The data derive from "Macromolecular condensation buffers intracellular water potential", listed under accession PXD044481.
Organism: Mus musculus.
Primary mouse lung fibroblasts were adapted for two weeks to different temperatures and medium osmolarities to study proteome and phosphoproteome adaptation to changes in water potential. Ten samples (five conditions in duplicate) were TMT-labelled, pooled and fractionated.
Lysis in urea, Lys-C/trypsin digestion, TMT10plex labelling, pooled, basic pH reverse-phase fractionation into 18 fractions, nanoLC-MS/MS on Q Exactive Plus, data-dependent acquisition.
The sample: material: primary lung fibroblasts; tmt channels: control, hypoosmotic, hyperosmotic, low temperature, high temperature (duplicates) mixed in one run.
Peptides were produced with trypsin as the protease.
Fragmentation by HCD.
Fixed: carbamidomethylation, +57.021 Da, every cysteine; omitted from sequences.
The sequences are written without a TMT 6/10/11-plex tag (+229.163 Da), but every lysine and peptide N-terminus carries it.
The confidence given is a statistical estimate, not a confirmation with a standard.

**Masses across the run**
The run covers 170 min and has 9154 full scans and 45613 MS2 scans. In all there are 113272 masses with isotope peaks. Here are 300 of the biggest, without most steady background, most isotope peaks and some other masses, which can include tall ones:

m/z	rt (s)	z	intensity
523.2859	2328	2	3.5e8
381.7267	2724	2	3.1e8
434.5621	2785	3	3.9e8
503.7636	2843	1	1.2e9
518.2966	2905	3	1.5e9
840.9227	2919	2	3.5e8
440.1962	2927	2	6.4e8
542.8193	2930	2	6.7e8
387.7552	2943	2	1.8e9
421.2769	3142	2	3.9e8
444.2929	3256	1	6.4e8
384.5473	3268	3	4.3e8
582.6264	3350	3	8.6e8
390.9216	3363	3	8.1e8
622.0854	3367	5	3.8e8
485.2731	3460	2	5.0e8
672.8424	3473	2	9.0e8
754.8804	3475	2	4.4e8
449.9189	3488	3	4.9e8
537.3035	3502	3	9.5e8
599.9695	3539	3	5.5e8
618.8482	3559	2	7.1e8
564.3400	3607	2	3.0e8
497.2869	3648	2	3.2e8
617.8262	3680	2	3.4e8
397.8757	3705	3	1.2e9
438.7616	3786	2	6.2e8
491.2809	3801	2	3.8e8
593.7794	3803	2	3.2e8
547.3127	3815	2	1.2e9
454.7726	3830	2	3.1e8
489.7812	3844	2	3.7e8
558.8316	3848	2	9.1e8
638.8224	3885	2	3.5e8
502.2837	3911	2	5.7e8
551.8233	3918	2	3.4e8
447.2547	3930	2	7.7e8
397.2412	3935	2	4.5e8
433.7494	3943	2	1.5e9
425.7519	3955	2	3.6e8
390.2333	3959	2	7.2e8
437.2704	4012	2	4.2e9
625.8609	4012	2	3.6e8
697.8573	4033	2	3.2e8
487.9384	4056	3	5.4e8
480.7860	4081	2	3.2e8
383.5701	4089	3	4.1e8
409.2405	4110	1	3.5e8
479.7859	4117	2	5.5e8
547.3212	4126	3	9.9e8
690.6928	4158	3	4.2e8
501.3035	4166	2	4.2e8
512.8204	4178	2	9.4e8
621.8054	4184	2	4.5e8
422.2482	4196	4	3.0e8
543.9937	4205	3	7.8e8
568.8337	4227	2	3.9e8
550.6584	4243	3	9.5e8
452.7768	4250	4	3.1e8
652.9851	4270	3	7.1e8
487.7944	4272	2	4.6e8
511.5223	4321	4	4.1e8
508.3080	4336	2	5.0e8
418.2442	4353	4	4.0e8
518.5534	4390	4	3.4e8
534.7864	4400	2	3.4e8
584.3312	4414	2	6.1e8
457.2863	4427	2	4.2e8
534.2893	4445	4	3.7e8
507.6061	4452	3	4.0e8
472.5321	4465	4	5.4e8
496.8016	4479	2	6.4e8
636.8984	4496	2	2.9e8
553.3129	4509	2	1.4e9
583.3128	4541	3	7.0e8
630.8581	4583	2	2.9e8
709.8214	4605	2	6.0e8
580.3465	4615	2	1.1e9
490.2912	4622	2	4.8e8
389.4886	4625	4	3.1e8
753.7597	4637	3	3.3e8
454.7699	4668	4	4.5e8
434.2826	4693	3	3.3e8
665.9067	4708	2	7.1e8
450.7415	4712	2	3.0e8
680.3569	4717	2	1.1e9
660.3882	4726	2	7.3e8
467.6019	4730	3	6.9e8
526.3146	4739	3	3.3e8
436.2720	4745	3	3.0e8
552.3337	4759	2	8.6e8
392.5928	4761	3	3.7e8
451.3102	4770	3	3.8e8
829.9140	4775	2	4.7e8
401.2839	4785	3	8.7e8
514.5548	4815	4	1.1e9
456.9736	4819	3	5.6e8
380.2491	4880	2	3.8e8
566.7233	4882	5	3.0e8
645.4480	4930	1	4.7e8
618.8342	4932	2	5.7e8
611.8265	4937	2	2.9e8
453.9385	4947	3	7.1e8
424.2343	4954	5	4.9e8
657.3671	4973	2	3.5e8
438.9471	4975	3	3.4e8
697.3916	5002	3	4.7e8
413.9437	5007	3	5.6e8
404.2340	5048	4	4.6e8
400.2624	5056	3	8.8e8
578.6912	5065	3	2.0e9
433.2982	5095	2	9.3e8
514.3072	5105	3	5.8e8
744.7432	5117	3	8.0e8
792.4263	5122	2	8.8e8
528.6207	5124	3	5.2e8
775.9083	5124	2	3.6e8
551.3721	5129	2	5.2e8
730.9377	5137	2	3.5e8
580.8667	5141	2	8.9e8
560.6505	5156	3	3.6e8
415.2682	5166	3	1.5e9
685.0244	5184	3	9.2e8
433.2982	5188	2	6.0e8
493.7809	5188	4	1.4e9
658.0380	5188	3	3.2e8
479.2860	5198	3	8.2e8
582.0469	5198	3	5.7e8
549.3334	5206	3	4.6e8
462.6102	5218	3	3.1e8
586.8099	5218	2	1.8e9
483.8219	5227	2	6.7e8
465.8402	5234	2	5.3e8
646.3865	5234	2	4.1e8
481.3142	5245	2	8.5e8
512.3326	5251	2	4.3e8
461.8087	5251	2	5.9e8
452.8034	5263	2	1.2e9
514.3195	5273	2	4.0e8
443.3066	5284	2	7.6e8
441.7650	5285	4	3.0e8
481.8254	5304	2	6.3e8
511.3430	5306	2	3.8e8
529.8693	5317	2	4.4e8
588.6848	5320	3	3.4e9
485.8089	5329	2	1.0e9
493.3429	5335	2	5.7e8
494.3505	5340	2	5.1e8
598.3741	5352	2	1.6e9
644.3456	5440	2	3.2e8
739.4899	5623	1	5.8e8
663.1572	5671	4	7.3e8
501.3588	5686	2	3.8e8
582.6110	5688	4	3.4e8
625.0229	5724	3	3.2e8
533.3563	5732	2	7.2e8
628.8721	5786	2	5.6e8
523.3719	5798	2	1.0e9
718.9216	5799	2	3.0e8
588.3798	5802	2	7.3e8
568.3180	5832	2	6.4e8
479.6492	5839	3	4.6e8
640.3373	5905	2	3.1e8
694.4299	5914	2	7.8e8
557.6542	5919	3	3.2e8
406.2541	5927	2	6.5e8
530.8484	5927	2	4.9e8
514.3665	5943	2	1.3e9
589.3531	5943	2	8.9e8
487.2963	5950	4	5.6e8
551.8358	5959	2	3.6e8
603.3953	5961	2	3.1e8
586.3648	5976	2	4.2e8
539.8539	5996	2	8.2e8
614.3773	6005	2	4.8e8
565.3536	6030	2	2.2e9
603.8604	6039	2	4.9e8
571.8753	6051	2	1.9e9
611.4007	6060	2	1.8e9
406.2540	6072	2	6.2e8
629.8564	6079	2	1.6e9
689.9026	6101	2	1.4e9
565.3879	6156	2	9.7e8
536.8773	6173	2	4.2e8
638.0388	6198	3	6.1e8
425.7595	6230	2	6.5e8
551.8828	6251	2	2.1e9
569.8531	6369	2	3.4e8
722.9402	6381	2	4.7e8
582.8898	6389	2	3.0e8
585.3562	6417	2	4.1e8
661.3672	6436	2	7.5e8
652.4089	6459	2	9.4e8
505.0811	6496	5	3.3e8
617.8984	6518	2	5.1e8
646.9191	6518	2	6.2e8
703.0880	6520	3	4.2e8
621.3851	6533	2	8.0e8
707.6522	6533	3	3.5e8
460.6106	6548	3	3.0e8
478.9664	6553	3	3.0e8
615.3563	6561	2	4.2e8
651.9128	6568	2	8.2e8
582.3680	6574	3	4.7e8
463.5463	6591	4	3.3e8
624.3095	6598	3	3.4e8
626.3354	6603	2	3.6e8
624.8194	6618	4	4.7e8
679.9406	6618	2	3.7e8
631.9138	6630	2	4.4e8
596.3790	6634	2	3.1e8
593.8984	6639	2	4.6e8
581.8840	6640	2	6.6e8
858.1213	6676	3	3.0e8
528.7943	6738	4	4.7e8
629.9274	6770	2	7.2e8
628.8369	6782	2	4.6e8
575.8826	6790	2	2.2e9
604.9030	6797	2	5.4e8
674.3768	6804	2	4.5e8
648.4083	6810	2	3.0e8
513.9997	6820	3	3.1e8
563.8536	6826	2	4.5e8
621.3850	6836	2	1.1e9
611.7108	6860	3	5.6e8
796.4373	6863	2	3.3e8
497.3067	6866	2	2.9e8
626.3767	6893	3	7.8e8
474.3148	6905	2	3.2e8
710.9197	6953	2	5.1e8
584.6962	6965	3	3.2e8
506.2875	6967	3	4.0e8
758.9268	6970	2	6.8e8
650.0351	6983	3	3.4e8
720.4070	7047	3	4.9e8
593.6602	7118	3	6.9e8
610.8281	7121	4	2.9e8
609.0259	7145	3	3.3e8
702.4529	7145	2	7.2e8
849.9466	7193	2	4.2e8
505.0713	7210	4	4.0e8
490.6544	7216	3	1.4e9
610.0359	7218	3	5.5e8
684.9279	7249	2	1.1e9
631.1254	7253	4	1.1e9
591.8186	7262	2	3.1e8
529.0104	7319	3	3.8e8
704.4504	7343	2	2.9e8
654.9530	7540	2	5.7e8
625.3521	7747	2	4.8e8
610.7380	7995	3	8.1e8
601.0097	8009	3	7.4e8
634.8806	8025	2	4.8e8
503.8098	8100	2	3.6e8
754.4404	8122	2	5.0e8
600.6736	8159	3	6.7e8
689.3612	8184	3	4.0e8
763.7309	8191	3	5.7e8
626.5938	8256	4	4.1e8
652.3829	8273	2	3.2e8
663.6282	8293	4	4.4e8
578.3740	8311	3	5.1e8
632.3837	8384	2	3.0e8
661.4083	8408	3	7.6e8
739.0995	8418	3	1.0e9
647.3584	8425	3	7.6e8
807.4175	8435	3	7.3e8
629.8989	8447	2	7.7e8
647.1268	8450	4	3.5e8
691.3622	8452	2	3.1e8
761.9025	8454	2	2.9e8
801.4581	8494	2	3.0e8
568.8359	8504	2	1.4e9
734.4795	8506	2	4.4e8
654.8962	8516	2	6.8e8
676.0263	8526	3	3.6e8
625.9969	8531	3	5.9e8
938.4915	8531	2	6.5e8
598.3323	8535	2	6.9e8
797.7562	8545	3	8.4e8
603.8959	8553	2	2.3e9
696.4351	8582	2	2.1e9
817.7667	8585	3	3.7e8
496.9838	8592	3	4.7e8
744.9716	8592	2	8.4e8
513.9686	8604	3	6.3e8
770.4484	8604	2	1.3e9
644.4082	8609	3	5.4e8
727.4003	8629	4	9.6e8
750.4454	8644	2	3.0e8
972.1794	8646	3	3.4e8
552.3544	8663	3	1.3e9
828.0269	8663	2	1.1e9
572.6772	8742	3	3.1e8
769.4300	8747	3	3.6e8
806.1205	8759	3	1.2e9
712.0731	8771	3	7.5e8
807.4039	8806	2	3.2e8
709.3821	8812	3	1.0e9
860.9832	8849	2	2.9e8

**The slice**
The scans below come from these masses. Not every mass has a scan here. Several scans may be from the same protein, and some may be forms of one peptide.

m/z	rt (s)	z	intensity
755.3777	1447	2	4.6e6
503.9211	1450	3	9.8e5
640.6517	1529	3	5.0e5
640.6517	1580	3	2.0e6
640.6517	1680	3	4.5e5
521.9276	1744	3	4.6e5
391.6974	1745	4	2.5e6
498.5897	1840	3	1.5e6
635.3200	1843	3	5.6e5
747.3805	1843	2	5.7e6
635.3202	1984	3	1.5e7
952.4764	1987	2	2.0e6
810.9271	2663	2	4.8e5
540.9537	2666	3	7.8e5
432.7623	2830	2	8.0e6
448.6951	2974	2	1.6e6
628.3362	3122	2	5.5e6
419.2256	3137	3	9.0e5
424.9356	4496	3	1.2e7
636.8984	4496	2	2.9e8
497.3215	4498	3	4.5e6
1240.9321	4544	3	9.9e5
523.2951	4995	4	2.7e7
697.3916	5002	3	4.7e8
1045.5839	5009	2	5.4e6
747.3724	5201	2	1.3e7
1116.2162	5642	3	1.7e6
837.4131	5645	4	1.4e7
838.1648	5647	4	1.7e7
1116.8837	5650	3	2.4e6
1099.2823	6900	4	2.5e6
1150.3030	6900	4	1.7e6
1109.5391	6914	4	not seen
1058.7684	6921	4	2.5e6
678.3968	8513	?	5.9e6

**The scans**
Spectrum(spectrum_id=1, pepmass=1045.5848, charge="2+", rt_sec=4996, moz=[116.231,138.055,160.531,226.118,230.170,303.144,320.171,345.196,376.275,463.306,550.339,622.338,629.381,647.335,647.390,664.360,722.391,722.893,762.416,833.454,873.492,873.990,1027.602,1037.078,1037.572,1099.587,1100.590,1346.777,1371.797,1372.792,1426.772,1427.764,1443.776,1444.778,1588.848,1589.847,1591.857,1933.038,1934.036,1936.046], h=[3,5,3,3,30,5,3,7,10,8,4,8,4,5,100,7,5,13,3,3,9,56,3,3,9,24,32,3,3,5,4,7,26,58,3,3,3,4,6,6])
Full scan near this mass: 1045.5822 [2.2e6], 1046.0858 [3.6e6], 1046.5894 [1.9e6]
Fragment assignments: 226.12 int PQ; 230.17 tag ion; 320.17 int YR; 345.20 b1; 376.28 y1; 463.31 y2; 550.34 y3; 629.38 y4-H2O; 647.34 b3-NH3; 647.39 y4; 664.36 b3; 722.39 b11 2+; 762.42 y5; 833.45 y6; 873.49 y14 2+; 1027.60 y8-H2O; 1037.08 prec-NH3 2+; 1443.78 b11
Suggested sequence: DYRPQVGVIADPSSK - very high, 99%
Source protein: Collagen alpha-1(XII) chain (Col12a1, Q60847)

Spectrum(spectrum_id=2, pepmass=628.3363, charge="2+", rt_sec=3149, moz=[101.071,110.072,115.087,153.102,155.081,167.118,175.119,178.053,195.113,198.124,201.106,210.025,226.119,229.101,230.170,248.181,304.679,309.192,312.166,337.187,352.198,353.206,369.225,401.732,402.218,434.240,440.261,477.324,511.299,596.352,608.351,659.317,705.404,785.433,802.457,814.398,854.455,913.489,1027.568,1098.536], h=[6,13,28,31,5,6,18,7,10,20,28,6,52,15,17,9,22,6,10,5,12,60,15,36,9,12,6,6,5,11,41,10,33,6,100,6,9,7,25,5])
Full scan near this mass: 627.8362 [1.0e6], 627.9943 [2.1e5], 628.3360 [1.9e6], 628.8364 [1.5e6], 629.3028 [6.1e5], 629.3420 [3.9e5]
Fragment assignments: 175.12 y1; 230.17 tag ion; 312.17 y3-NH3; 402.22 b2; 596.35 y6; 659.32 b5
Suggested sequence: GDAGEPGLPGR as its M+1 isotope - low, 60%
Source protein: Collagen alpha-1(XII) chain (Col12a1, Q60847), if the peptide is right

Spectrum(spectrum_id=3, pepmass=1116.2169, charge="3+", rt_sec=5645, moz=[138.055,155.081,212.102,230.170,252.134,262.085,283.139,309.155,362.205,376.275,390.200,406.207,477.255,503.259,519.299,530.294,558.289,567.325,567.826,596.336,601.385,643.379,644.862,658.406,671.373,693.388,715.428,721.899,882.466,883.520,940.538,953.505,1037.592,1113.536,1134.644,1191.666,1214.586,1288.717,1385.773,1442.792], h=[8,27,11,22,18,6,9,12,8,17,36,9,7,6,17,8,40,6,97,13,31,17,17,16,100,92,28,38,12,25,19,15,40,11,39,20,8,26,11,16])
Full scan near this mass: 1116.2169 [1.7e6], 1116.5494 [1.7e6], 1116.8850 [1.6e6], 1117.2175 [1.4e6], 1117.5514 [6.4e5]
Fragment assignments: 155.08 int GP; 212.10 int PN; 230.17 tag ion; 252.13 int GPP; 262.09 int CT; 283.14 int PNA; 309.16 int GPPG; 362.21 a1; 376.28 y1; 390.20 b1; 406.21 int PGPPG; 503.26 int PPGPPG; 519.30 y10 2+; 530.29 a3; 558.29 b3; 567.83 y11 2+; 596.34 y12 2+; 601.39 y4; 643.38 a4; 644.86 y13 2+; 658.41 y5; 671.37 b4; 693.39 y14 2+; 715.43 y6; 721.90 y15 2+; 882.47 b6; 883.52 y8; 940.54 y9; 953.51 b7; 1037.59 y10; 1113.54 b8; 1134.64 y11; 1191.67 y12; 1214.59 b9; 1288.72 y13; 1385.77 y14; 1442.79 y15
Suggested sequence: CPALPNACTCTQDSVGPPGPPGPAGGPGAK - very high, 99%
Source protein: Collagen alpha-1(XII) chain (Col12a1, Q60847)

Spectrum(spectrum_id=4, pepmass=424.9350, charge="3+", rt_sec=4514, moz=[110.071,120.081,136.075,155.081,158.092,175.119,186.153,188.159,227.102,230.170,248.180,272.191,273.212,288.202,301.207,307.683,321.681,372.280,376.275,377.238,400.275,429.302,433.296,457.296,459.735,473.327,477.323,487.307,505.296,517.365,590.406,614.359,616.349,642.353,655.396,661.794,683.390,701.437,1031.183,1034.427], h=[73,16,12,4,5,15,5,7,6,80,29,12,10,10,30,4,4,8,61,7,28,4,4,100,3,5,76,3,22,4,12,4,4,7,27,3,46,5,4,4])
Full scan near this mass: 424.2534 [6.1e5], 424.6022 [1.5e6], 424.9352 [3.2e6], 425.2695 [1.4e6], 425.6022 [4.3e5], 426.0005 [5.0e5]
Fragment assignments: 155.08 int GP; 227.10 int PE; 230.17 tag ion; 273.21 a1; 301.21 b1; 372.28 a2; 376.28 y1; 400.28 b2; 429.30 a3; 457.30 b3; 477.32 y2; 590.41 y3; 655.40 a5; 683.39 b5; 701.44 y4-H2O
Suggested sequence: AVGPEITK - very high, 99%
Source protein: Serine/threonine-protein phosphatase 2A 65 kDa regulatory subunit A alpha isoform (Ppp2r1a, Q76MZ3)

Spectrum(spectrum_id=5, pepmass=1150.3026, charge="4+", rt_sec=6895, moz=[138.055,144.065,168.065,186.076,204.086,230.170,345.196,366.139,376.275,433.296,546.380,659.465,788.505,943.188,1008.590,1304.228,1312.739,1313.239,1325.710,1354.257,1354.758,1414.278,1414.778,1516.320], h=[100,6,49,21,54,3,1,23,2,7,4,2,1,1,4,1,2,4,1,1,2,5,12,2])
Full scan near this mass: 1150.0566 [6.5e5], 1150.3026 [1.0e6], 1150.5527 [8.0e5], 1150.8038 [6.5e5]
Fragment assignments: 138.06 HexNAc fragment; 144.07 HexNAc fragment; 168.07 HexNAc-2H2O; 186.08 HexNAc-H2O; 204.09 HexNAc; 230.17 tag ion; 345.20 b1; 366.14 HexHexNAc; 376.28 y1; 433.30 y2; 546.38 y3; 659.47 y4; 788.51 y5; 943.19 Y1 3+; 1008.59 y7; 1312.74 Y0 2+; 1313.24 Y0 2+ isotope; 1325.71 y10; 1414.28 Y1 2+; 1414.78 Y1 2+ isotope
Suggested sequence: DIKEAGNITTDGYEILGK plus an N-glycan near 1972 Da; its composition is open, taking the precursor as the M+2 isotope peak - high, 90%
Source protein: Collagen alpha-1(XII) chain (Col12a1, Q60847)

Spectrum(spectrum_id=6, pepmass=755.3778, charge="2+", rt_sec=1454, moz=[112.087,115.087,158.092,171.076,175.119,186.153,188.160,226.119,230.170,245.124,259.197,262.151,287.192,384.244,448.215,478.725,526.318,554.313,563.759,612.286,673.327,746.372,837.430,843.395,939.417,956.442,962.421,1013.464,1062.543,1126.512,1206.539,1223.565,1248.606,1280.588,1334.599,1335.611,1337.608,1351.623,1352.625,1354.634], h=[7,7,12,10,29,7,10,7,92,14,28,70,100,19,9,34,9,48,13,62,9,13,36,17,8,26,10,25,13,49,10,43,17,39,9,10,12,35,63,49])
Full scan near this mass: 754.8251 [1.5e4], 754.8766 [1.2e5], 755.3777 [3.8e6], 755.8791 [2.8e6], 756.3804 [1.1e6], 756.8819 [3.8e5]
Fragment assignments: 112.09 imm(R-NH3); 158.09 y1-NH3; 171.08 int P[+15.9949]G; 175.12 y1; 226.12 int PQ; 230.17 tag ion; 245.12 y2-NH3; 259.20 a1; 262.15 y2; 287.19 b1; 384.24 b2; 448.22 y4; 478.73 y9 2+; 526.32 a4; 554.31 b4; 563.76 y11 2+; 612.29 y12 2+; 673.33 y6; 746.37 prec-H2O 2+; 837.43 b7; 843.40 y8; 939.42 y9-NH3; 956.44 y9; 1013.46 y10; 1062.54 b9; 1126.51 y11; 1206.54 y12-NH3; 1223.57 y12; 1248.61 b11
Suggested sequence: GPP[+15.9949]GP[+15.9949]P[+15.9949]GPQGESR - moderate, 75%
Source protein: Collagen alpha-1(XII) chain (Col12a1, Q60847), if the peptide is right

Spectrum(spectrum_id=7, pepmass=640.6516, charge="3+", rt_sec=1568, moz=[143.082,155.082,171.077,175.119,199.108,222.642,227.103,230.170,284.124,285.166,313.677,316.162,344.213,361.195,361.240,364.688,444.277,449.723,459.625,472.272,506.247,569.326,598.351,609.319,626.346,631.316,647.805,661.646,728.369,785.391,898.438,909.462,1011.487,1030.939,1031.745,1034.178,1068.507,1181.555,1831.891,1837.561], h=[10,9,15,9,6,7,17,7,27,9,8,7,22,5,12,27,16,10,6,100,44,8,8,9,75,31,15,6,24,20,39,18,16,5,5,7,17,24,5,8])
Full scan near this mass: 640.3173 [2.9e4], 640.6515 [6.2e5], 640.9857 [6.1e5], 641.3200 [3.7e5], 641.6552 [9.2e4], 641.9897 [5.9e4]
Fragment assignments: 143.08 int GP[+15.9949]-CO; 155.08 int PG; 171.08 int GP[+15.9949]; 175.12 y1; 199.11 int P[+15.9949]P[+15.9949]-CO; 227.10 int P[+15.9949]P[+15.9949]; 230.17 tag ion; 284.12 int GP[+15.9949]P[+15.9949]; 285.17 y3-H2O; 316.16 y7 2+; 344.21 b1; 364.69 y8 2+; 444.28 a2; 449.72 y10 2+; 472.27 b2; 506.25 y11 2+; 569.33 b3; 598.35 a4; 609.32 b4-NH3; 626.35 b4; 631.32 y7; 647.81 y14 2+; 728.37 y8; 785.39 y9; 898.44 y10; 909.46 b7; 1011.49 y11; 1068.51 y12; 1181.56 y13
Suggested sequence: NQPGP[+15.9949]P[+15.9949]GP[+15.9949]P[+15.9949]GPP[+15.9949]GSAGAR - moderate, 75%
Source protein: Collagen alpha-1(XII) chain (Col12a1, Q60847), if the peptide is right

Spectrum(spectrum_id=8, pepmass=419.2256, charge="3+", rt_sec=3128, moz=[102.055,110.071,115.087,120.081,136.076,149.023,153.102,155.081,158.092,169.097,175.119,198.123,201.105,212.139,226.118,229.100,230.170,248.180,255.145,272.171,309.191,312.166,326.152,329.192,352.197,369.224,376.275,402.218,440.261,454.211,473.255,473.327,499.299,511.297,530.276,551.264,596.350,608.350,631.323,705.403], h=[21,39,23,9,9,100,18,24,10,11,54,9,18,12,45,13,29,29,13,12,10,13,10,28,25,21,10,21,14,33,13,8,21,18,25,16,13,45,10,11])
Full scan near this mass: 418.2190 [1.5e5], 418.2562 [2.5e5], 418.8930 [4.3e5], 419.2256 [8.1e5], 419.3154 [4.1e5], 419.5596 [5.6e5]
Fragment assignments: 102.06 imm(E); 158.09 y1-NH3; 175.12 y1; 230.17 tag ion; 312.17 y3-NH3; 329.19 y3; 402.22 b2; 473.26 b3; 499.30 y5; 530.28 b4; 596.35 y6
Suggested sequence: GDAGEPGLPGR as its M+1 isotope - high, 95%
Source protein: Collagen alpha-1(XII) chain (Col12a1, Q60847)

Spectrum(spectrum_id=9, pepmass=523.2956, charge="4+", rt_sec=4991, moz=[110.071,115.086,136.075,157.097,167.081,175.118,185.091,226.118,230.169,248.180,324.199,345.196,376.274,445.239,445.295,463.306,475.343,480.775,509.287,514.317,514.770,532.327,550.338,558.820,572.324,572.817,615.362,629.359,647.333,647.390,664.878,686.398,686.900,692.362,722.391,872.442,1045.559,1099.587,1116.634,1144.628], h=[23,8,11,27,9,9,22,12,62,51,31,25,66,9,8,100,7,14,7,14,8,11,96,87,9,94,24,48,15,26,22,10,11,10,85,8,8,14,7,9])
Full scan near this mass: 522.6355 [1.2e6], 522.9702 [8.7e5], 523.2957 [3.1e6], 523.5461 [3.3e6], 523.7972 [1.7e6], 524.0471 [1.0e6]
Same neutral mass as scan 1, in a different charge state and at about the same time. The peaks in common include that scan's b1, b11 2+, y1, y2, y3 and y4.
Fragment assignments: 136.08 imm(Y); 157.10 int VG; 167.08 int PS-H2O; 185.09 int PS; 226.12 int PQ; 230.17 tag ion; 324.20 y4 2+; 345.20 b1; 376.27 y1; 445.24 b5 2+; 445.30 y2-H2O; 463.31 y2; 514.77 b7-NH3 2+; 532.33 y3-H2O; 550.34 y3; 572.82 b8 2+; 629.36 b9 2+; 647.33 b3-NH3; 647.39 y4; 664.88 b10 2+; 722.39 b11 2+; 872.44 b5-NH3; 1045.56 b7; 1116.63 a8; 1144.63 b8
Suggested sequence: DYRPQVGVIADPSSK - very high, 99%
Source protein: Collagen alpha-1(XII) chain (Col12a1, Q60847)

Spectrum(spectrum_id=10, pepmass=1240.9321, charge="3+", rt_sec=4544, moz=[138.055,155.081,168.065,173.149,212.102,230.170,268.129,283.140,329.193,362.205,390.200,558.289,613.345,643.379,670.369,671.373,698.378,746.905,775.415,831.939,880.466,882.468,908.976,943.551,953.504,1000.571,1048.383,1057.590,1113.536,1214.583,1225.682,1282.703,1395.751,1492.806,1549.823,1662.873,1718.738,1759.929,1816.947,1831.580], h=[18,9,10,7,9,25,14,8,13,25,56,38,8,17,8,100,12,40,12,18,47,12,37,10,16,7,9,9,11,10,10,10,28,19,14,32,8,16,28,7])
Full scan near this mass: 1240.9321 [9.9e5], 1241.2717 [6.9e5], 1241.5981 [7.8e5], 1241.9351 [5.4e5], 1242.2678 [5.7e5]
Relative to scan 3, the neutral mass is about 374.15 Da heavier. Recurring here: scan 3's b1, b3, b4, b6, b7, b8 and b9. Moved by the same mass, divided by the ion's charge: scan 3's y13 to 1662.87 (y16 here), y13 2+ to 831.94 (y16 2+ here), y14 to 1759.93 (y17 here), y14 2+ to 880.47 (y17 2+ here), y15 to 1816.95 (y18 here).
Fragment assignments: 155.08 int GP; 212.10 int PN; 230.17 tag ion; 268.13 int GPP[+15.9949]; 283.14 int PNA; 362.21 a1; 390.20 b1; 558.29 b3; 613.35 y11 2+; 643.38 a4; 671.37 b4; 698.38 y13 2+; 746.91 y14 2+; 775.42 y15 2+; 831.94 y16 2+; 880.47 y17 2+; 882.47 b6; 908.98 y18 2+; 943.55 y7; 953.50 b7; 1000.57 y8; 1057.59 y9; 1113.54 b8; 1214.58 b9; 1225.68 y11; 1282.70 y12; 1395.75 y13; 1492.81 y14; 1549.82 y15; 1662.87 y16; 1718.74 b13; 1759.93 y17; 1816.95 y18
Suggested sequence: CPALPNACTCTQDSVGPP[+15.9949]GPP[+15.9949]GPAGGP[+15.9949]GAKGP[+15.9949]R - moderate, 75%
Source protein: Collagen alpha-1(XII) chain (Col12a1, Q60847), if the peptide is right

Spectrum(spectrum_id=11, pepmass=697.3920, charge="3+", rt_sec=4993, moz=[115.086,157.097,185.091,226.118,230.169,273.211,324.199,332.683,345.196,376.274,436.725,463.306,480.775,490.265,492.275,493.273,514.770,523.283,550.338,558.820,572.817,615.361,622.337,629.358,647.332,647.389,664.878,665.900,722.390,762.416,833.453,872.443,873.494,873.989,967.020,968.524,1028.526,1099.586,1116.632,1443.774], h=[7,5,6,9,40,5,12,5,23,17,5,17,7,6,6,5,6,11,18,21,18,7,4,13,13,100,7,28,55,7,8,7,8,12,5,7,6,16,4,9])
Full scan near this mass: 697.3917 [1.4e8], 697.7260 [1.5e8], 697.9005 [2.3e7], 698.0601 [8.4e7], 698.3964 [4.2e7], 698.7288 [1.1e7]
Same neutral mass as scan 1, at another charge and at about the same time. Shared peaks include scan 1's b11 2+, y1, y2, y3, y4, y5, y6 and y14 2+.
Fragment assignments: 157.10 int VG; 185.09 int PS; 226.12 int PQ; 230.17 tag ion; 324.20 y4 2+; 332.68 b3 2+; 345.20 b1; 376.27 y1; 436.73 b5-NH3 2+; 463.31 y2; 514.77 b7-NH3 2+; 523.28 b7 2+; 550.34 y3; 572.82 b8 2+; 629.36 b9 2+; 647.33 b3-NH3; 647.39 y4; 664.88 b10 2+; 722.39 b11 2+; 762.42 y5; 833.45 y6; 872.44 b5-NH3; 873.49 y14 2+; 873.99 y14 2+ isotope; 1028.53 b7-NH3; 1443.77 b11
Suggested sequence: DYRPQVGVIADPSSK - very high, 99%
Source protein: Collagen alpha-1(XII) chain (Col12a1, Q60847)

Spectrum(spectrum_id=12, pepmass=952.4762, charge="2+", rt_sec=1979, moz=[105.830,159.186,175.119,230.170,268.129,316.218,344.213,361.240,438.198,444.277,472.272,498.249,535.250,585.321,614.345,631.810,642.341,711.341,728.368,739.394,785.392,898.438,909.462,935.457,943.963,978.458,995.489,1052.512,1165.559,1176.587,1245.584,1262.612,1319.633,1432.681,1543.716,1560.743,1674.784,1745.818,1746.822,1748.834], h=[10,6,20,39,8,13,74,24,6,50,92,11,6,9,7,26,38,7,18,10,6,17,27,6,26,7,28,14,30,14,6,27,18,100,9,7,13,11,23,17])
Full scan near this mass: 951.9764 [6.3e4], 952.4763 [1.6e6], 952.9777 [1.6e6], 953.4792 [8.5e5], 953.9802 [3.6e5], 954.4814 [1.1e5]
Fragment assignments: 175.12 y1; 230.17 tag ion; 268.13 int P[+15.9949]GP; 316.22 a1; 344.21 b1; 438.20 int P[+15.9949]GPP[+15.9949]G; 444.28 a2; 472.27 b2; 498.25 y11 2+; 535.25 int P[+15.9949]GPP[+15.9949]GP; 585.32 b3; 614.35 a4; 631.81 y14 2+; 642.34 b4; 711.34 y8-NH3; 728.37 y8; 739.39 b5; 785.39 y9; 898.44 y10; 909.46 b7; 943.96 prec-NH3 2+; 978.46 y11-NH3; 995.49 y11; 1052.51 y12; 1165.56 y13; 1176.59 b10; 1245.58 y14-NH3; 1262.61 y14; 1319.63 y15; 1432.68 y16; 1543.72 y17-NH3; 1560.74 y17
Suggested sequence: NQP[+15.9949]GPP[+15.9949]GPP[+15.9949]GPP[+15.9949]GSAGAR - moderate, 70%
Source protein: Collagen alpha-1(XII) chain (Col12a1, Q60847), if the peptide is right

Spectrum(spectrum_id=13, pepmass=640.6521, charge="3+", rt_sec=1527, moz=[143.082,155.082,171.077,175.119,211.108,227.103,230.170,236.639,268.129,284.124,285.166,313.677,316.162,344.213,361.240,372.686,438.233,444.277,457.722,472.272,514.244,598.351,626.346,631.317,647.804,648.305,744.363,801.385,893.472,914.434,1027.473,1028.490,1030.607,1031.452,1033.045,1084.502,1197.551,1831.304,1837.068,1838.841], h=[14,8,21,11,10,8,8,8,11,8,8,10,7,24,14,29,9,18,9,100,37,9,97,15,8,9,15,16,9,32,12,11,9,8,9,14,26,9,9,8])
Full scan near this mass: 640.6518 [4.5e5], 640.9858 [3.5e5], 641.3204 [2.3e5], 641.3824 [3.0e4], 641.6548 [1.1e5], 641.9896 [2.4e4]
Fragment assignments: 143.08 int P[+15.9949]G-CO; 155.08 int PG; 171.08 int P[+15.9949]G; 175.12 y1; 211.11 int PP[+15.9949]; 227.10 int P[+15.9949]P[+15.9949]; 230.17 tag ion; 268.13 int GPP[+15.9949]; 284.12 int P[+15.9949]GP[+15.9949]; 285.17 y3-H2O; 316.16 y7 2+; 344.21 b1; 372.69 y8 2+; 444.28 a2; 457.72 y10 2+; 472.27 b2; 514.24 y11 2+; 598.35 a4; 626.35 b4; 631.32 y7; 647.80 y14 2+; 648.31 y14 2+ isotope; 744.36 y8; 801.39 y9; 893.47 b7; 914.43 y10; 1027.47 y11; 1084.50 y12; 1197.55 y13
Suggested sequence: NQPGPP[+15.9949]GP[+15.9949]P[+15.9949]GP[+15.9949]P[+15.9949]GSAGAR - moderate, 75%
Source protein: Collagen alpha-1(XII) chain (Col12a1, Q60847), if the peptide is right

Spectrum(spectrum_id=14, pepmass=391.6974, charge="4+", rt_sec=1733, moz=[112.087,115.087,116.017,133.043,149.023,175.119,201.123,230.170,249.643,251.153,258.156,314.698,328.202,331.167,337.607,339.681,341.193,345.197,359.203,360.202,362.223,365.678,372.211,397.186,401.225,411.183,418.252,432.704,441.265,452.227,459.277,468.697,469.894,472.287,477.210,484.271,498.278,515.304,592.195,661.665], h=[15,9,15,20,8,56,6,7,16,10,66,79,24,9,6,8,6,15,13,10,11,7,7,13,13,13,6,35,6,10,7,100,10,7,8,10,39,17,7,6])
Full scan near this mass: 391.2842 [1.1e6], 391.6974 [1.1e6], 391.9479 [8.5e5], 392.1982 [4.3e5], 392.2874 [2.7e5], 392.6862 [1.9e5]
Fragment assignments: 112.09 imm(R-NH3); 133.04 imm(C(cam)); 175.12 y1; 230.17 tag ion; 249.64 y4-NH3 2+; 251.15 b2 2+; 258.16 y4 2+; 314.70 y5 2+; 331.17 b3 2+; 341.19 int PSR; 345.20 b1; 372.21 y6 2+; 401.23 y3-NH3; 411.18 b4 2+; 418.25 y3; 452.23 y7 2+; 468.70 b5 2+; 484.27 b2-NH3; 498.28 y4-NH3; 515.30 y4; 592.20 int RCCD
Suggested sequence: DRCCDIPSRR - very high, 99%
Source protein: Collagen alpha-1(XII) chain (Col12a1, Q60847)

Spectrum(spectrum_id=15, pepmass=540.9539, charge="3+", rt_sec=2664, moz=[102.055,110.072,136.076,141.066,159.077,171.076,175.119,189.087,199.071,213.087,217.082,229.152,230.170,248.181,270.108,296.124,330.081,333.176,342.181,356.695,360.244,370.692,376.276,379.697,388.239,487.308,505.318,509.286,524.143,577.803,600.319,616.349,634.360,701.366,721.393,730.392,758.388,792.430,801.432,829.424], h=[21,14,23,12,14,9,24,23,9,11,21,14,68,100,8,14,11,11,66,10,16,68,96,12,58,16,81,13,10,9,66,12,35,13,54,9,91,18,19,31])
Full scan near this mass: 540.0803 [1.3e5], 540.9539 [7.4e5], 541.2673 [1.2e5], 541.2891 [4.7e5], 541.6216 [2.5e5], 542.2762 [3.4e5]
Fragment assignments: 102.06 imm(E); 141.07 int TG-H2O; 159.08 int TG; 189.09 int DT-CO; 199.07 int DT-H2O; 213.09 int PD; 217.08 int DT; 230.17 tag ion; 360.24 a2; 376.28 y1; 388.24 b2; 487.31 y2-H2O; 505.32 y2; 600.32 b4; 616.35 y3-H2O; 634.36 y3; 701.37 b5; 721.39 y4; 730.39 a6; 758.39 b6; 792.43 y5; 801.43 a7; 829.42 b7
Suggested sequence: GTPDTGAASEEK - very high, 99%
Source protein: Eukaryotic translation initiation factor 5B (Eif5b, Q05D44)

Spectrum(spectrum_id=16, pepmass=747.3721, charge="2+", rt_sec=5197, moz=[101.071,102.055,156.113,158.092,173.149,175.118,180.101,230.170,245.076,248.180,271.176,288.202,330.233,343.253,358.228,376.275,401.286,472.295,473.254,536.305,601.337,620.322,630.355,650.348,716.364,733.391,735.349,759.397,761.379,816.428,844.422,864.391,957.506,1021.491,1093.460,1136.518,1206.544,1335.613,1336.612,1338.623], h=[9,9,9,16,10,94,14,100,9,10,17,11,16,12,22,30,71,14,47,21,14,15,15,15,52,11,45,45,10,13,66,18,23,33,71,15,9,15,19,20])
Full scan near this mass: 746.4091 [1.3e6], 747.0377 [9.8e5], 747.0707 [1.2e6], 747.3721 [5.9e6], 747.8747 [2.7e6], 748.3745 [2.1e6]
Fragment assignments: 101.07 imm(Q); 102.06 imm(E); 158.09 y1-NH3; 175.12 y1; 230.17 tag ion; 245.08 int DE; 271.18 y2-NH3; 288.20 y2; 330.23 a1; 358.23 b1; 401.29 y3; 473.25 b2; 620.32 b3; 630.36 y5; 735.35 b4; 759.40 y6; 864.39 b5; 1021.49 y8; 1093.46 b7; 1136.52 y9; 1206.54 b8
Suggested sequence: QDFDENDILR - very high, 99%
Source protein: Eukaryotic translation initiation factor 5B (Eif5b, Q05D44)

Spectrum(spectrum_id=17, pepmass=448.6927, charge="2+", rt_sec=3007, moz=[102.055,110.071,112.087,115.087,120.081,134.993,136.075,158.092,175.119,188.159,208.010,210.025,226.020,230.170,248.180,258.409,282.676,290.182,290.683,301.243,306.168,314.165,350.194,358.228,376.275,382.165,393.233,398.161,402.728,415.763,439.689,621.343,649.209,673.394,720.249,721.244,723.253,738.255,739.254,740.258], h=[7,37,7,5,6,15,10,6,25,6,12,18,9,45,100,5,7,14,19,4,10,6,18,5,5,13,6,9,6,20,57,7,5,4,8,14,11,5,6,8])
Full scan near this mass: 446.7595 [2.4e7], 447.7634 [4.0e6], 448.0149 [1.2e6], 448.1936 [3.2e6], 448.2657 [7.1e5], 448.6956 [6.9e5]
Fragment assignments: none
Suggested sequence: no confident match

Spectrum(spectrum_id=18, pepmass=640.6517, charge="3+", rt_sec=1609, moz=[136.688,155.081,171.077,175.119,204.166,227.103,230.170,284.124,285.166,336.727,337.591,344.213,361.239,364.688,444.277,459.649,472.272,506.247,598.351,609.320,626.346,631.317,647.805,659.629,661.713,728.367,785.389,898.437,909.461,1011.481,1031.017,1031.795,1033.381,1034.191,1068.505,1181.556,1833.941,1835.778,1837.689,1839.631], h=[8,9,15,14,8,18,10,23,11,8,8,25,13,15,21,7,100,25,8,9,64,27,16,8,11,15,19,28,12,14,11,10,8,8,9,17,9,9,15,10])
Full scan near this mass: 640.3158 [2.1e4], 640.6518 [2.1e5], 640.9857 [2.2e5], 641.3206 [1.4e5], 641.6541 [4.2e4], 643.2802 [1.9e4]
Fragment assignments: 155.08 int PG; 171.08 int GP[+15.9949]; 175.12 y1; 227.10 int P[+15.9949]P[+15.9949]; 230.17 tag ion; 284.12 int GP[+15.9949]P[+15.9949]; 285.17 y3-H2O; 344.21 b1; 364.69 y8 2+; 444.28 a2; 472.27 b2; 506.25 y11 2+; 598.35 a4; 609.32 b4-NH3; 626.35 b4; 631.32 y7; 647.81 y14 2+; 728.37 y8; 785.39 y9; 898.44 y10; 909.46 b7; 1011.48 y11; 1068.51 y12; 1181.56 y13
Suggested sequence: NQPGP[+15.9949]P[+15.9949]GP[+15.9949]P[+15.9949]GPP[+15.9949]GSAGAR - moderate, 75%
Source protein: Collagen alpha-1(XII) chain (Col12a1, Q60847), if the peptide is right

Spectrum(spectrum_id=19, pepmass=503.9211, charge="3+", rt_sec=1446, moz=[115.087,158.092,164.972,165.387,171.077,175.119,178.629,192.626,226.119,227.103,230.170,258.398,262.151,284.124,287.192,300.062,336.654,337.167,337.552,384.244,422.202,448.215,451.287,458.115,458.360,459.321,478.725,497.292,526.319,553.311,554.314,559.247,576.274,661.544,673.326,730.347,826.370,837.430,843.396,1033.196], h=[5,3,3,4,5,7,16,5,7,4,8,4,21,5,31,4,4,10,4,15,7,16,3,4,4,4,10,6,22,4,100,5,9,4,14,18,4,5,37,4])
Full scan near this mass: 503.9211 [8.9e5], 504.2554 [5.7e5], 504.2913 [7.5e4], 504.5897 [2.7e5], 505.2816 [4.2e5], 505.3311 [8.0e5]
Fragment assignments: 158.09 y1-NH3; 171.08 int P[+15.9949]G; 175.12 y1; 226.12 int PQ; 227.10 int P[+15.9949]P[+15.9949]; 230.17 tag ion; 262.15 y2; 284.12 int P[+15.9949]GP[+15.9949]; 287.19 b1; 337.17 y6 2+; 384.24 b2; 422.20 y8 2+; 448.22 y4; 478.73 y9 2+; 497.29 b3; 526.32 a4; 554.31 b4; 559.25 y5-NH3; 576.27 y5; 673.33 y6; 730.35 y7; 826.37 y8-NH3; 837.43 b7; 843.40 y8
Suggested sequence: GPP[+15.9949]GP[+15.9949]P[+15.9949]GPQGESR - high, 90%
Source protein: Collagen alpha-1(XII) chain (Col12a1, Q60847)

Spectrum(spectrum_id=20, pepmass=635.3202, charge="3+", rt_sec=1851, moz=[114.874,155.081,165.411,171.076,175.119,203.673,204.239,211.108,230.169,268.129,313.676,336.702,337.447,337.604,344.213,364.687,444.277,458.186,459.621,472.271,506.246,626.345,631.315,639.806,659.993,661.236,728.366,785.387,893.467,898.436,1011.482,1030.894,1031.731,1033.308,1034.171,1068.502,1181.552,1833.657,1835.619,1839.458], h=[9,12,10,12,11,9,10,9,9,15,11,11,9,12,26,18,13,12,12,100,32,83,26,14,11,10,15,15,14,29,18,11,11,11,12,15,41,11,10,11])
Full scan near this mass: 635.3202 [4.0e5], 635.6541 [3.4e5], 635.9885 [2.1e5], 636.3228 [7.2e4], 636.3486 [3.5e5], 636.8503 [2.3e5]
Fragment assignments: 155.08 int PG; 171.08 int P[+15.9949]G; 175.12 y1; 211.11 int PP[+15.9949]; 230.17 tag ion; 268.13 int GPP[+15.9949]; 344.21 b1; 364.69 y8 2+; 444.28 a2; 472.27 b2; 506.25 y11 2+; 626.35 b4; 631.32 y7; 639.81 y14 2+; 728.37 y8; 785.39 y9; 893.47 b7; 898.44 y10; 1011.48 y11; 1068.50 y12; 1181.55 y13
Suggested sequence: NQPGPP[+15.9949]GP[+15.9949]P[+15.9949]GPP[+15.9949]GSAGAR - moderate, 75%
Source protein: Collagen alpha-1(XII) chain (Col12a1, Q60847), if the peptide is right

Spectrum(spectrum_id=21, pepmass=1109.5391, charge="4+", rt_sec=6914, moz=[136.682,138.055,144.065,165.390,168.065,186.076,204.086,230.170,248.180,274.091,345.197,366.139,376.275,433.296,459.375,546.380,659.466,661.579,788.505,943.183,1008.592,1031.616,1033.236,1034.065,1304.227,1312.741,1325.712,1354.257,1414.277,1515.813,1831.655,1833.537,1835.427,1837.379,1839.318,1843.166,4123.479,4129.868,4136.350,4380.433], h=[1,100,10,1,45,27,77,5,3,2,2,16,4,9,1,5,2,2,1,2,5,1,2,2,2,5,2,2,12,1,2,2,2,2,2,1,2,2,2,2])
Fragment assignments: 138.06 HexNAc fragment; 144.07 HexNAc fragment; 168.07 HexNAc-2H2O; 186.08 HexNAc-H2O; 204.09 HexNAc; 230.17 tag ion; 345.20 b1; 366.14 HexHexNAc; 376.28 y1; 433.30 y2; 546.38 y3; 659.47 y4; 788.51 y5; 943.18 Y1 3+; 1008.59 y7; 1312.74 Y0 2+; 1325.71 y10; 1414.28 Y1 2+; 1515.81 Y2 2+
Suggested sequence: DIKEAGNITTDGYEILGK carrying about 1810 Da of N-glycan of unsettled composition, taking the precursor as the M+1 isotope peak - high, 90%
Source protein: Collagen alpha-1(XII) chain (Col12a1, Q60847)

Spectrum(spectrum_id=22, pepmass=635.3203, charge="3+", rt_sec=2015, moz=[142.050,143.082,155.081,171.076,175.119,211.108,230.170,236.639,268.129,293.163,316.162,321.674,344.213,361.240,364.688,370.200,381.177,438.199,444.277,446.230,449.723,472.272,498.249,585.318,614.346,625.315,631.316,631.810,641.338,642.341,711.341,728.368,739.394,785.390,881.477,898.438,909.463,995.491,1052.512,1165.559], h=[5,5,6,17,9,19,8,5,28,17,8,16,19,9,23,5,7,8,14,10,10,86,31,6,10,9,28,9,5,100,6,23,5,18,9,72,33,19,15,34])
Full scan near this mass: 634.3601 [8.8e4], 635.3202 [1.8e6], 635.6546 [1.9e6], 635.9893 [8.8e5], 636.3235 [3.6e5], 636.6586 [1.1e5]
Fragment assignments: 143.08 int P[+15.9949]G-CO; 155.08 int GP; 171.08 int P[+15.9949]G; 175.12 y1; 211.11 int PP[+15.9949]; 230.17 tag ion; 268.13 int P[+15.9949]GP; 316.16 y7 2+; 344.21 b1; 364.69 y8 2+; 381.18 int P[+15.9949]GPP[+15.9949]; 438.20 int P[+15.9949]GPP[+15.9949]G; 444.28 a2; 449.72 y10 2+; 472.27 b2; 498.25 y11 2+; 585.32 b3; 614.35 a4; 625.32 b4-NH3; 631.32 y7; 631.81 y14 2+; 642.34 b4; 711.34 y8-NH3; 728.37 y8; 739.39 b5; 785.39 y9; 898.44 y10; 909.46 b7; 995.49 y11; 1052.51 y12; 1165.56 y13
Suggested sequence: NQP[+15.9949]GPP[+15.9949]GPP[+15.9949]GPP[+15.9949]GSAGAR - moderate, 75%
Source protein: Collagen alpha-1(XII) chain (Col12a1, Q60847), if the peptide is right

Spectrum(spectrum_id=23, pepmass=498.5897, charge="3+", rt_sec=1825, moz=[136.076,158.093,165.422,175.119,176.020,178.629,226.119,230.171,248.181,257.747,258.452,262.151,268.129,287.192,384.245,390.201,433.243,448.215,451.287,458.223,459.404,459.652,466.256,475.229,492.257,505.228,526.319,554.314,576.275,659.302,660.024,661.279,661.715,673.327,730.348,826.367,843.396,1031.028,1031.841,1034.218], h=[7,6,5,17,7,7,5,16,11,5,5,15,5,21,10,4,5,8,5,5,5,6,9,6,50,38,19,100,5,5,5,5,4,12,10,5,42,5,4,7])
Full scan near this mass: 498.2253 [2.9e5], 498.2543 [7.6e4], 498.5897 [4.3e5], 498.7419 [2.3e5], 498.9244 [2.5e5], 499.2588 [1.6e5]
Relative to scan 19, this peptide measures about 15.99 Da lighter. Recurring here: scan 19's b4, y1, y2, y4, y5, y6, y7 and y8.
Fragment assignments: 158.09 y1-NH3; 175.12 y1; 226.12 int PQ; 230.17 tag ion; 262.15 y2; 268.13 int PP[+15.9949]G; 287.19 b1; 384.25 b2; 448.22 y4; 526.32 a4; 554.31 b4; 576.28 y5; 673.33 y6; 730.35 y7; 826.37 y8-NH3; 843.40 y8
Suggested sequence: GPP[+15.9949]GPP[+15.9949]GPQGESR - moderate, 70%
Source protein: Collagen alpha-1(XII) chain (Col12a1, Q60847), if the peptide is right

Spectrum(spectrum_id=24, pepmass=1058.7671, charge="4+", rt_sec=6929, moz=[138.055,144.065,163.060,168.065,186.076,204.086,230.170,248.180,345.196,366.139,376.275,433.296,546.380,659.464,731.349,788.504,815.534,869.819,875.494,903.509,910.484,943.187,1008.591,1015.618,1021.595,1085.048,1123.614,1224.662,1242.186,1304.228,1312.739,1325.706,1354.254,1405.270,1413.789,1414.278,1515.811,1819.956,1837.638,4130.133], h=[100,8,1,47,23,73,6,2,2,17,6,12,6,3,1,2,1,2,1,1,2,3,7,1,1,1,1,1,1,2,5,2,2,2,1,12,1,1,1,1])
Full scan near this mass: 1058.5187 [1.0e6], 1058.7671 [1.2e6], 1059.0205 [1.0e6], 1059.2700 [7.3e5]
Fragment assignments: 138.06 HexNAc fragment; 144.07 HexNAc fragment; 168.07 HexNAc-2H2O; 186.08 HexNAc-H2O; 204.09 HexNAc; 230.17 tag ion; 345.20 b1; 366.14 HexHexNAc; 376.28 y1; 433.30 y2; 546.38 y3; 659.46 y4; 788.50 y5; 815.53 b3; 875.49 Y0 3+; 943.19 Y1 3+; 1008.59 y7; 1015.62 b5; 1123.61 y8; 1224.66 y9; 1312.74 Y0 2+; 1325.71 y10; 1414.28 Y1 2+; 1515.81 Y2 2+; 1819.96 b13-NH3
Suggested sequence: DIKEAGNITTDGYEILGK, glycosylated (about 1607 Da of glycan, composition uncertain), taking the precursor as the M+1 isotope peak - high, 90%
Source protein: Collagen alpha-1(XII) chain (Col12a1, Q60847)

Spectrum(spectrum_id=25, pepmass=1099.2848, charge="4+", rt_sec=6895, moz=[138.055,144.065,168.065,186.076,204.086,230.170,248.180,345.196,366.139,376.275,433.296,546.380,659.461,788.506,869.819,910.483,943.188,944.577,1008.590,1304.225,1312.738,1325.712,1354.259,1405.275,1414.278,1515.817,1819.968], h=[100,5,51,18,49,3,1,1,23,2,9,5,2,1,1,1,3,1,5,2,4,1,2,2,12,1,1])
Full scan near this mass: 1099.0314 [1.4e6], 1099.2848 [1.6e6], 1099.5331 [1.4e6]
Fragment assignments: 138.06 HexNAc fragment; 144.07 HexNAc fragment; 168.07 HexNAc-2H2O; 186.08 HexNAc-H2O; 204.09 HexNAc; 230.17 tag ion; 345.20 b1; 366.14 HexHexNAc; 376.28 y1; 433.30 y2; 546.38 y3; 659.46 y4; 788.51 y5; 910.48 b13-NH3 2+; 943.19 Y1 3+; 944.58 b4; 1008.59 y7; 1312.74 Y0 2+; 1325.71 y10; 1414.28 Y1 2+; 1515.82 Y2 2+
Suggested sequence: DIKEAGNITTDGYEILGK plus an N-glycan near 1769 Da; its composition is open, taking the precursor as the M+1 isotope peak - high, 90%
Source protein: Collagen alpha-1(XII) chain (Col12a1, Q60847)

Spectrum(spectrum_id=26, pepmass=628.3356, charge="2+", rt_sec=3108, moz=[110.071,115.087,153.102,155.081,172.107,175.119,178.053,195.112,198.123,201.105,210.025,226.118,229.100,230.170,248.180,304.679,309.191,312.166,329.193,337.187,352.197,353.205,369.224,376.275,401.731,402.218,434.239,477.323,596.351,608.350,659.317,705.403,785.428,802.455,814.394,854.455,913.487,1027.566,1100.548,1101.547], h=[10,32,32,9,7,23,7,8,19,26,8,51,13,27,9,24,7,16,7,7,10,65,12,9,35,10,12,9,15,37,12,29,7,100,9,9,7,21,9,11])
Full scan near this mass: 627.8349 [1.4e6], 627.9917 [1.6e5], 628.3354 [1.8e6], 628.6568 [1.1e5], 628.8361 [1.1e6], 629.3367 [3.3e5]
Fragment assignments: 175.12 y1; 230.17 tag ion; 312.17 y3-NH3; 329.19 y3; 402.22 b2; 596.35 y6; 659.32 b5
Suggested sequence: GDAGEPGLPGR as its M+1 isotope - moderate, 70%
Source protein: Collagen alpha-1(XII) chain (Col12a1, Q60847), if the peptide is right

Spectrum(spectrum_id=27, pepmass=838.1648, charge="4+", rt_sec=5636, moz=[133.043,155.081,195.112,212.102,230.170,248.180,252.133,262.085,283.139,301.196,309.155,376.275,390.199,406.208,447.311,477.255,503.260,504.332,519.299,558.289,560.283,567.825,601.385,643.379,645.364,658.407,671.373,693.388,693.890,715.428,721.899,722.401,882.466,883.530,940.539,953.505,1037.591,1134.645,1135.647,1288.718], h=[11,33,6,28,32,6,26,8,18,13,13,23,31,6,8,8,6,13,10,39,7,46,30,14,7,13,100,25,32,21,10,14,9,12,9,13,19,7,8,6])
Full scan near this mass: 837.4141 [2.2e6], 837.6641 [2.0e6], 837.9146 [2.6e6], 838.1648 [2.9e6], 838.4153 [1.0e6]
Fragment assignments: 133.04 imm(C(cam)); 155.08 int GP; 195.11 int PP; 212.10 int PN; 230.17 tag ion; 252.13 int GPP; 262.09 int CT; 283.14 int PNA; 301.20 y4 2+; 309.16 int GPPG; 376.28 y1; 390.20 b1; 406.21 int PGPPG; 447.31 y2; 503.26 int PPGPPG; 504.33 y3; 519.30 y10 2+; 558.29 b3; 567.83 y11 2+; 601.39 y4; 643.38 a4; 658.41 y5; 671.37 b4; 693.39 y14 2+; 693.89 y14 2+ isotope; 715.43 y6; 721.90 y15 2+; 722.40 y15 2+ isotope; 882.47 b6; 940.54 y9; 953.51 b7; 1037.59 y10; 1134.65 y11; 1135.65 y11 isotope; 1288.72 y13
Suggested sequence: CPALPNACTCTQDSVGPPGPPGPAGGPGAK as its M+3 isotope - very high, 98%
Source protein: Collagen alpha-1(XII) chain (Col12a1, Q60847)

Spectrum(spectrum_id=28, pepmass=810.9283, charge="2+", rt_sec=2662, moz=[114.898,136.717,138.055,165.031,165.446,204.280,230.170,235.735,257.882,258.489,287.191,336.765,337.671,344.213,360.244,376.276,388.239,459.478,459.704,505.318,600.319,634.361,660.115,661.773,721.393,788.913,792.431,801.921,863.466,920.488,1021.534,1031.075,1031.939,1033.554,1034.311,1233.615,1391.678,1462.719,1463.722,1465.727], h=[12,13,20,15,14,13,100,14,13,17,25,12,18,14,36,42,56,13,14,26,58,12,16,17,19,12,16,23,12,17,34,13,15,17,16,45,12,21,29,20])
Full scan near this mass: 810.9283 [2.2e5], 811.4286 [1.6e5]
Same neutral mass as scan 15, at another charge and at about the same time. The peaks in common include that scan's b2, b4, y1, y2, y3, y4 and y5.
Fragment assignments: 230.17 tag ion; 287.19 b1; 360.24 a2; 376.28 y1; 388.24 b2; 505.32 y2; 600.32 b4; 634.36 y3; 721.39 y4; 792.43 y5; 801.92 prec-H2O 2+; 863.47 y6; 920.49 y7; 1021.53 y8; 1233.62 y10
Suggested sequence: GTPDTGAASEEK - very high, 99%
Source protein: Eukaryotic translation initiation factor 5B (Eif5b, Q05D44)

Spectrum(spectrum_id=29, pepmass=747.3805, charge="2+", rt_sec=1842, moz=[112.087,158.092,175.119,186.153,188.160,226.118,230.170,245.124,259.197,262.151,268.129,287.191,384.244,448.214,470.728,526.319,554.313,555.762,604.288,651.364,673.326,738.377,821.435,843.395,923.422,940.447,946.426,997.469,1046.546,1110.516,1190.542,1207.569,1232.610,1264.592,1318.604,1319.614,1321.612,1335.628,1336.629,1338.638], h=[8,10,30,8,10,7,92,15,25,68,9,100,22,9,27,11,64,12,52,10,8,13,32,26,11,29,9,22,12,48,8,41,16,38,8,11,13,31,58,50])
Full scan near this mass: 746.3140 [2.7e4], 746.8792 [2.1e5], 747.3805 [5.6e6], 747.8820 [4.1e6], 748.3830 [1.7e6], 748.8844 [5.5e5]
Against scan 19, the neutral mass is about 16.00 Da lighter. Shared peaks include scan 19's b1, b2, b4, y1, y2, y4, y6 and y8. Moved by the same mass, divided by the ion's charge: that scan's b7 to 821.44, y9 2+ to 470.73.
Fragment assignments: 112.09 imm(R-NH3); 158.09 y1-NH3; 175.12 y1; 226.12 int PQ; 230.17 tag ion; 245.12 y2-NH3; 259.20 a1; 262.15 y2; 268.13 int PP[+15.9949]G; 287.19 b1; 384.24 b2; 448.21 y4; 470.73 y9 2+; 526.32 a4; 554.31 b4; 555.76 y11 2+; 604.29 y12 2+; 651.36 b5; 673.33 y6; 738.38 prec-H2O 2+; 821.44 b7; 843.40 y8; 923.42 y9-NH3; 940.45 y9; 997.47 y10; 1046.55 b9; 1110.52 y11; 1190.54 y12-NH3; 1207.57 y12; 1232.61 b11
Suggested sequence: GPP[+15.9949]GPP[+15.9949]GPQGESR - moderate, 75%
Source protein: Collagen alpha-1(XII) chain (Col12a1, Q60847), if the peptide is right

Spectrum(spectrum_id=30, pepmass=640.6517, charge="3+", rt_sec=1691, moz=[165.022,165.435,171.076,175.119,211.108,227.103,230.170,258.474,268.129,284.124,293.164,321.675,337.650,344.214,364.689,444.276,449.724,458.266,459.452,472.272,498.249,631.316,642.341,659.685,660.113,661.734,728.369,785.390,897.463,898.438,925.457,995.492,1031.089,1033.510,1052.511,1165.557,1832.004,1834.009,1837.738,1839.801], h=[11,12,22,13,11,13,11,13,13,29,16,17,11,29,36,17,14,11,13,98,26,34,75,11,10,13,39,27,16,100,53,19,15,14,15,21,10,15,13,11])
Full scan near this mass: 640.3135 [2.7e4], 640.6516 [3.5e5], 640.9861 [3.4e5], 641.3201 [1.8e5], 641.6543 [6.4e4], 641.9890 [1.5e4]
Fragment assignments: 171.08 int P[+15.9949]G; 175.12 y1; 211.11 int PP[+15.9949]; 227.10 int P[+15.9949]P[+15.9949]; 230.17 tag ion; 268.13 int P[+15.9949]GP; 284.12 int P[+15.9949]GP[+15.9949]; 344.21 b1; 364.69 y8 2+; 444.28 a2; 449.72 y10 2+; 472.27 b2; 498.25 y11 2+; 631.32 y7; 642.34 b4; 728.37 y8; 785.39 y9; 897.46 a7; 898.44 y10; 925.46 b7; 995.49 y11; 1052.51 y12; 1165.56 y13
Suggested sequence: NQP[+15.9949]GP[+15.9949]P[+15.9949]GPP[+15.9949]GPP[+15.9949]GSAGAR - moderate, 75%
Source protein: Collagen alpha-1(XII) chain (Col12a1, Q60847), if the peptide is right

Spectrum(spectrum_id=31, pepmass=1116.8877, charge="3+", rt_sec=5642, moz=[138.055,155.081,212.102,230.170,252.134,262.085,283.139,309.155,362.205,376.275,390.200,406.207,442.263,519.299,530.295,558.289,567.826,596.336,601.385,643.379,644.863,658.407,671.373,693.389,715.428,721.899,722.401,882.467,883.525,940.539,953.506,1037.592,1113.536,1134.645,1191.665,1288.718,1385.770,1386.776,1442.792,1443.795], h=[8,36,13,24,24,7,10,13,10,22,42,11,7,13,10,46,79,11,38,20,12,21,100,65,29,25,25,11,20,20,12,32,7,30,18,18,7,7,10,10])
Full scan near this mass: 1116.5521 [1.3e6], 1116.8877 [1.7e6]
Fragment assignments: 155.08 int GP; 212.10 int PN; 230.17 tag ion; 252.13 int GPP; 262.09 int CT; 283.14 int PNA; 309.16 int GPPG; 362.21 a1; 376.28 y1; 390.20 b1; 406.21 int PGPPG; 442.26 y8 2+; 519.30 y10 2+; 530.30 a3; 558.29 b3; 567.83 y11 2+; 596.34 y12 2+; 601.39 y4; 643.38 a4; 644.86 y13 2+; 658.41 y5; 671.37 b4; 693.39 y14 2+; 715.43 y6; 721.90 y15 2+; 722.40 y15 2+ isotope; 882.47 b6; 883.53 y8; 940.54 y9; 953.51 b7; 1037.59 y10; 1113.54 b8; 1134.65 y11; 1191.67 y12; 1288.72 y13; 1385.77 y14; 1386.78 y14 isotope; 1442.79 y15; 1443.80 y15 isotope
Suggested sequence: CPALPNACTCTQDSVGPPGPPGPAGGPGAK as its M+2 isotope - very high, 98%
Source protein: Collagen alpha-1(XII) chain (Col12a1, Q60847)

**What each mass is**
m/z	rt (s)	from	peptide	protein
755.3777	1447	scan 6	GPP[+15.9949]GP[+15.9949]P[+15.9949]GPQGESR (uncertain)	Col12a1, if the peptide is right
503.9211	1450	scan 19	GPP[+15.9949]GP[+15.9949]P[+15.9949]GPQGESR	Col12a1
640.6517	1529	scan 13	NQPGPP[+15.9949]GP[+15.9949]P[+15.9949]GP[+15.9949]P[+15.9949]GSAGAR (uncertain)	Col12a1, if the peptide is right
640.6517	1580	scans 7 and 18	NQPGP[+15.9949]P[+15.9949]GP[+15.9949]P[+15.9949]GPP[+15.9949]GSAGAR (uncertain)	Col12a1, if the peptide is right
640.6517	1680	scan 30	NQP[+15.9949]GP[+15.9949]P[+15.9949]GPP[+15.9949]GPP[+15.9949]GSAGAR (uncertain)	Col12a1, if the peptide is right
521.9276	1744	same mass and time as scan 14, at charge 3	DRCCDIPSRR	Col12a1
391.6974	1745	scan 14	DRCCDIPSRR	Col12a1
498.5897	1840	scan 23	GPP[+15.9949]GPP[+15.9949]GPQGESR (uncertain)	Col12a1, if the peptide is right
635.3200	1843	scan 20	NQPGPP[+15.9949]GP[+15.9949]P[+15.9949]GPP[+15.9949]GSAGAR (uncertain)	Col12a1, if the peptide is right
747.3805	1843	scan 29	GPP[+15.9949]GPP[+15.9949]GPQGESR (uncertain)	Col12a1, if the peptide is right
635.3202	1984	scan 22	NQP[+15.9949]GPP[+15.9949]GPP[+15.9949]GPP[+15.9949]GSAGAR (uncertain)	Col12a1, if the peptide is right
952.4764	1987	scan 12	NQP[+15.9949]GPP[+15.9949]GPP[+15.9949]GPP[+15.9949]GSAGAR (uncertain)	Col12a1, if the peptide is right
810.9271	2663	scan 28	GTPDTGAASEEK	Eif5b
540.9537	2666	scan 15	GTPDTGAASEEK	Eif5b
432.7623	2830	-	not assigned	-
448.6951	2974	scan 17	not assigned	-
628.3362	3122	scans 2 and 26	GDAGEPGLPGR as its M+1 isotope (uncertain)	Col12a1, if the peptide is right
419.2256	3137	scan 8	GDAGEPGLPGR as its M+1 isotope	Col12a1
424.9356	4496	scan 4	AVGPEITK	Ppp2r1a
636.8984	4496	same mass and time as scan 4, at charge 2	AVGPEITK	Ppp2r1a
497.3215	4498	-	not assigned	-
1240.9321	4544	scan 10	CPALPNACTCTQDSVGPP[+15.9949]GPP[+15.9949]GPAGGP[+15.9949]GAKGP[+15.9949]R (uncertain)	Col12a1, if the peptide is right
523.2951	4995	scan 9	DYRPQVGVIADPSSK	Col12a1
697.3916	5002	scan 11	DYRPQVGVIADPSSK	Col12a1
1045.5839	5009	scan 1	DYRPQVGVIADPSSK	Col12a1
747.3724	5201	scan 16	QDFDENDILR	Eif5b
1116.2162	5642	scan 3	CPALPNACTCTQDSVGPPGPPGPAGGPGAK	Col12a1
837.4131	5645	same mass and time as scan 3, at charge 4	CPALPNACTCTQDSVGPPGPPGPAGGPGAK	Col12a1
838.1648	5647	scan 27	CPALPNACTCTQDSVGPPGPPGPAGGPGAK as its M+3 isotope	Col12a1
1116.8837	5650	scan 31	CPALPNACTCTQDSVGPPGPPGPAGGPGAK as its M+2 isotope	Col12a1
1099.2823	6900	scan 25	DIKEAGNITTDGYEILGK, glycosylated (about 1769 Da of glycan, composition uncertain), taking the precursor as the M+1 isotope peak	Col12a1
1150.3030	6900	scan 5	DIKEAGNITTDGYEILGK plus an N-glycan near 1972 Da; its composition is open, taking the precursor as the M+2 isotope peak	Col12a1
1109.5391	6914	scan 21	DIKEAGNITTDGYEILGK plus an N-glycan near 1810 Da; its composition is open, taking the precursor as the M+1 isotope peak	Col12a1
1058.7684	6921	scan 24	DIKEAGNITTDGYEILGK carrying about 1607 Da of N-glycan of unsettled composition, taking the precursor as the M+1 isotope peak	Col12a1
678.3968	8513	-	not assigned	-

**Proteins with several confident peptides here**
- Scans 1, 3, 5, 8, 9, 11, 14, 19, 21, 24, 25, 27 and 31: 6 peptides of Collagen alpha-1(XII) chain (Col12a1, Q60847). These scans cover residues 2605-2619, 2675-2692, 2720-2729, 2734-2763, 2814-2824 and 3000-3012 of its 3120 residues. Scans 2, 6, 7, 10, 12, 13, 18, 20, 22, 23, 26, 29 and 30 may belong here too.
- Scans 15, 16 and 28: 2 peptides of Eukaryotic translation initiation factor 5B (Eif5b, Q05D44). These scans cover residues 51-60 and 286-297 of its 1216 residues.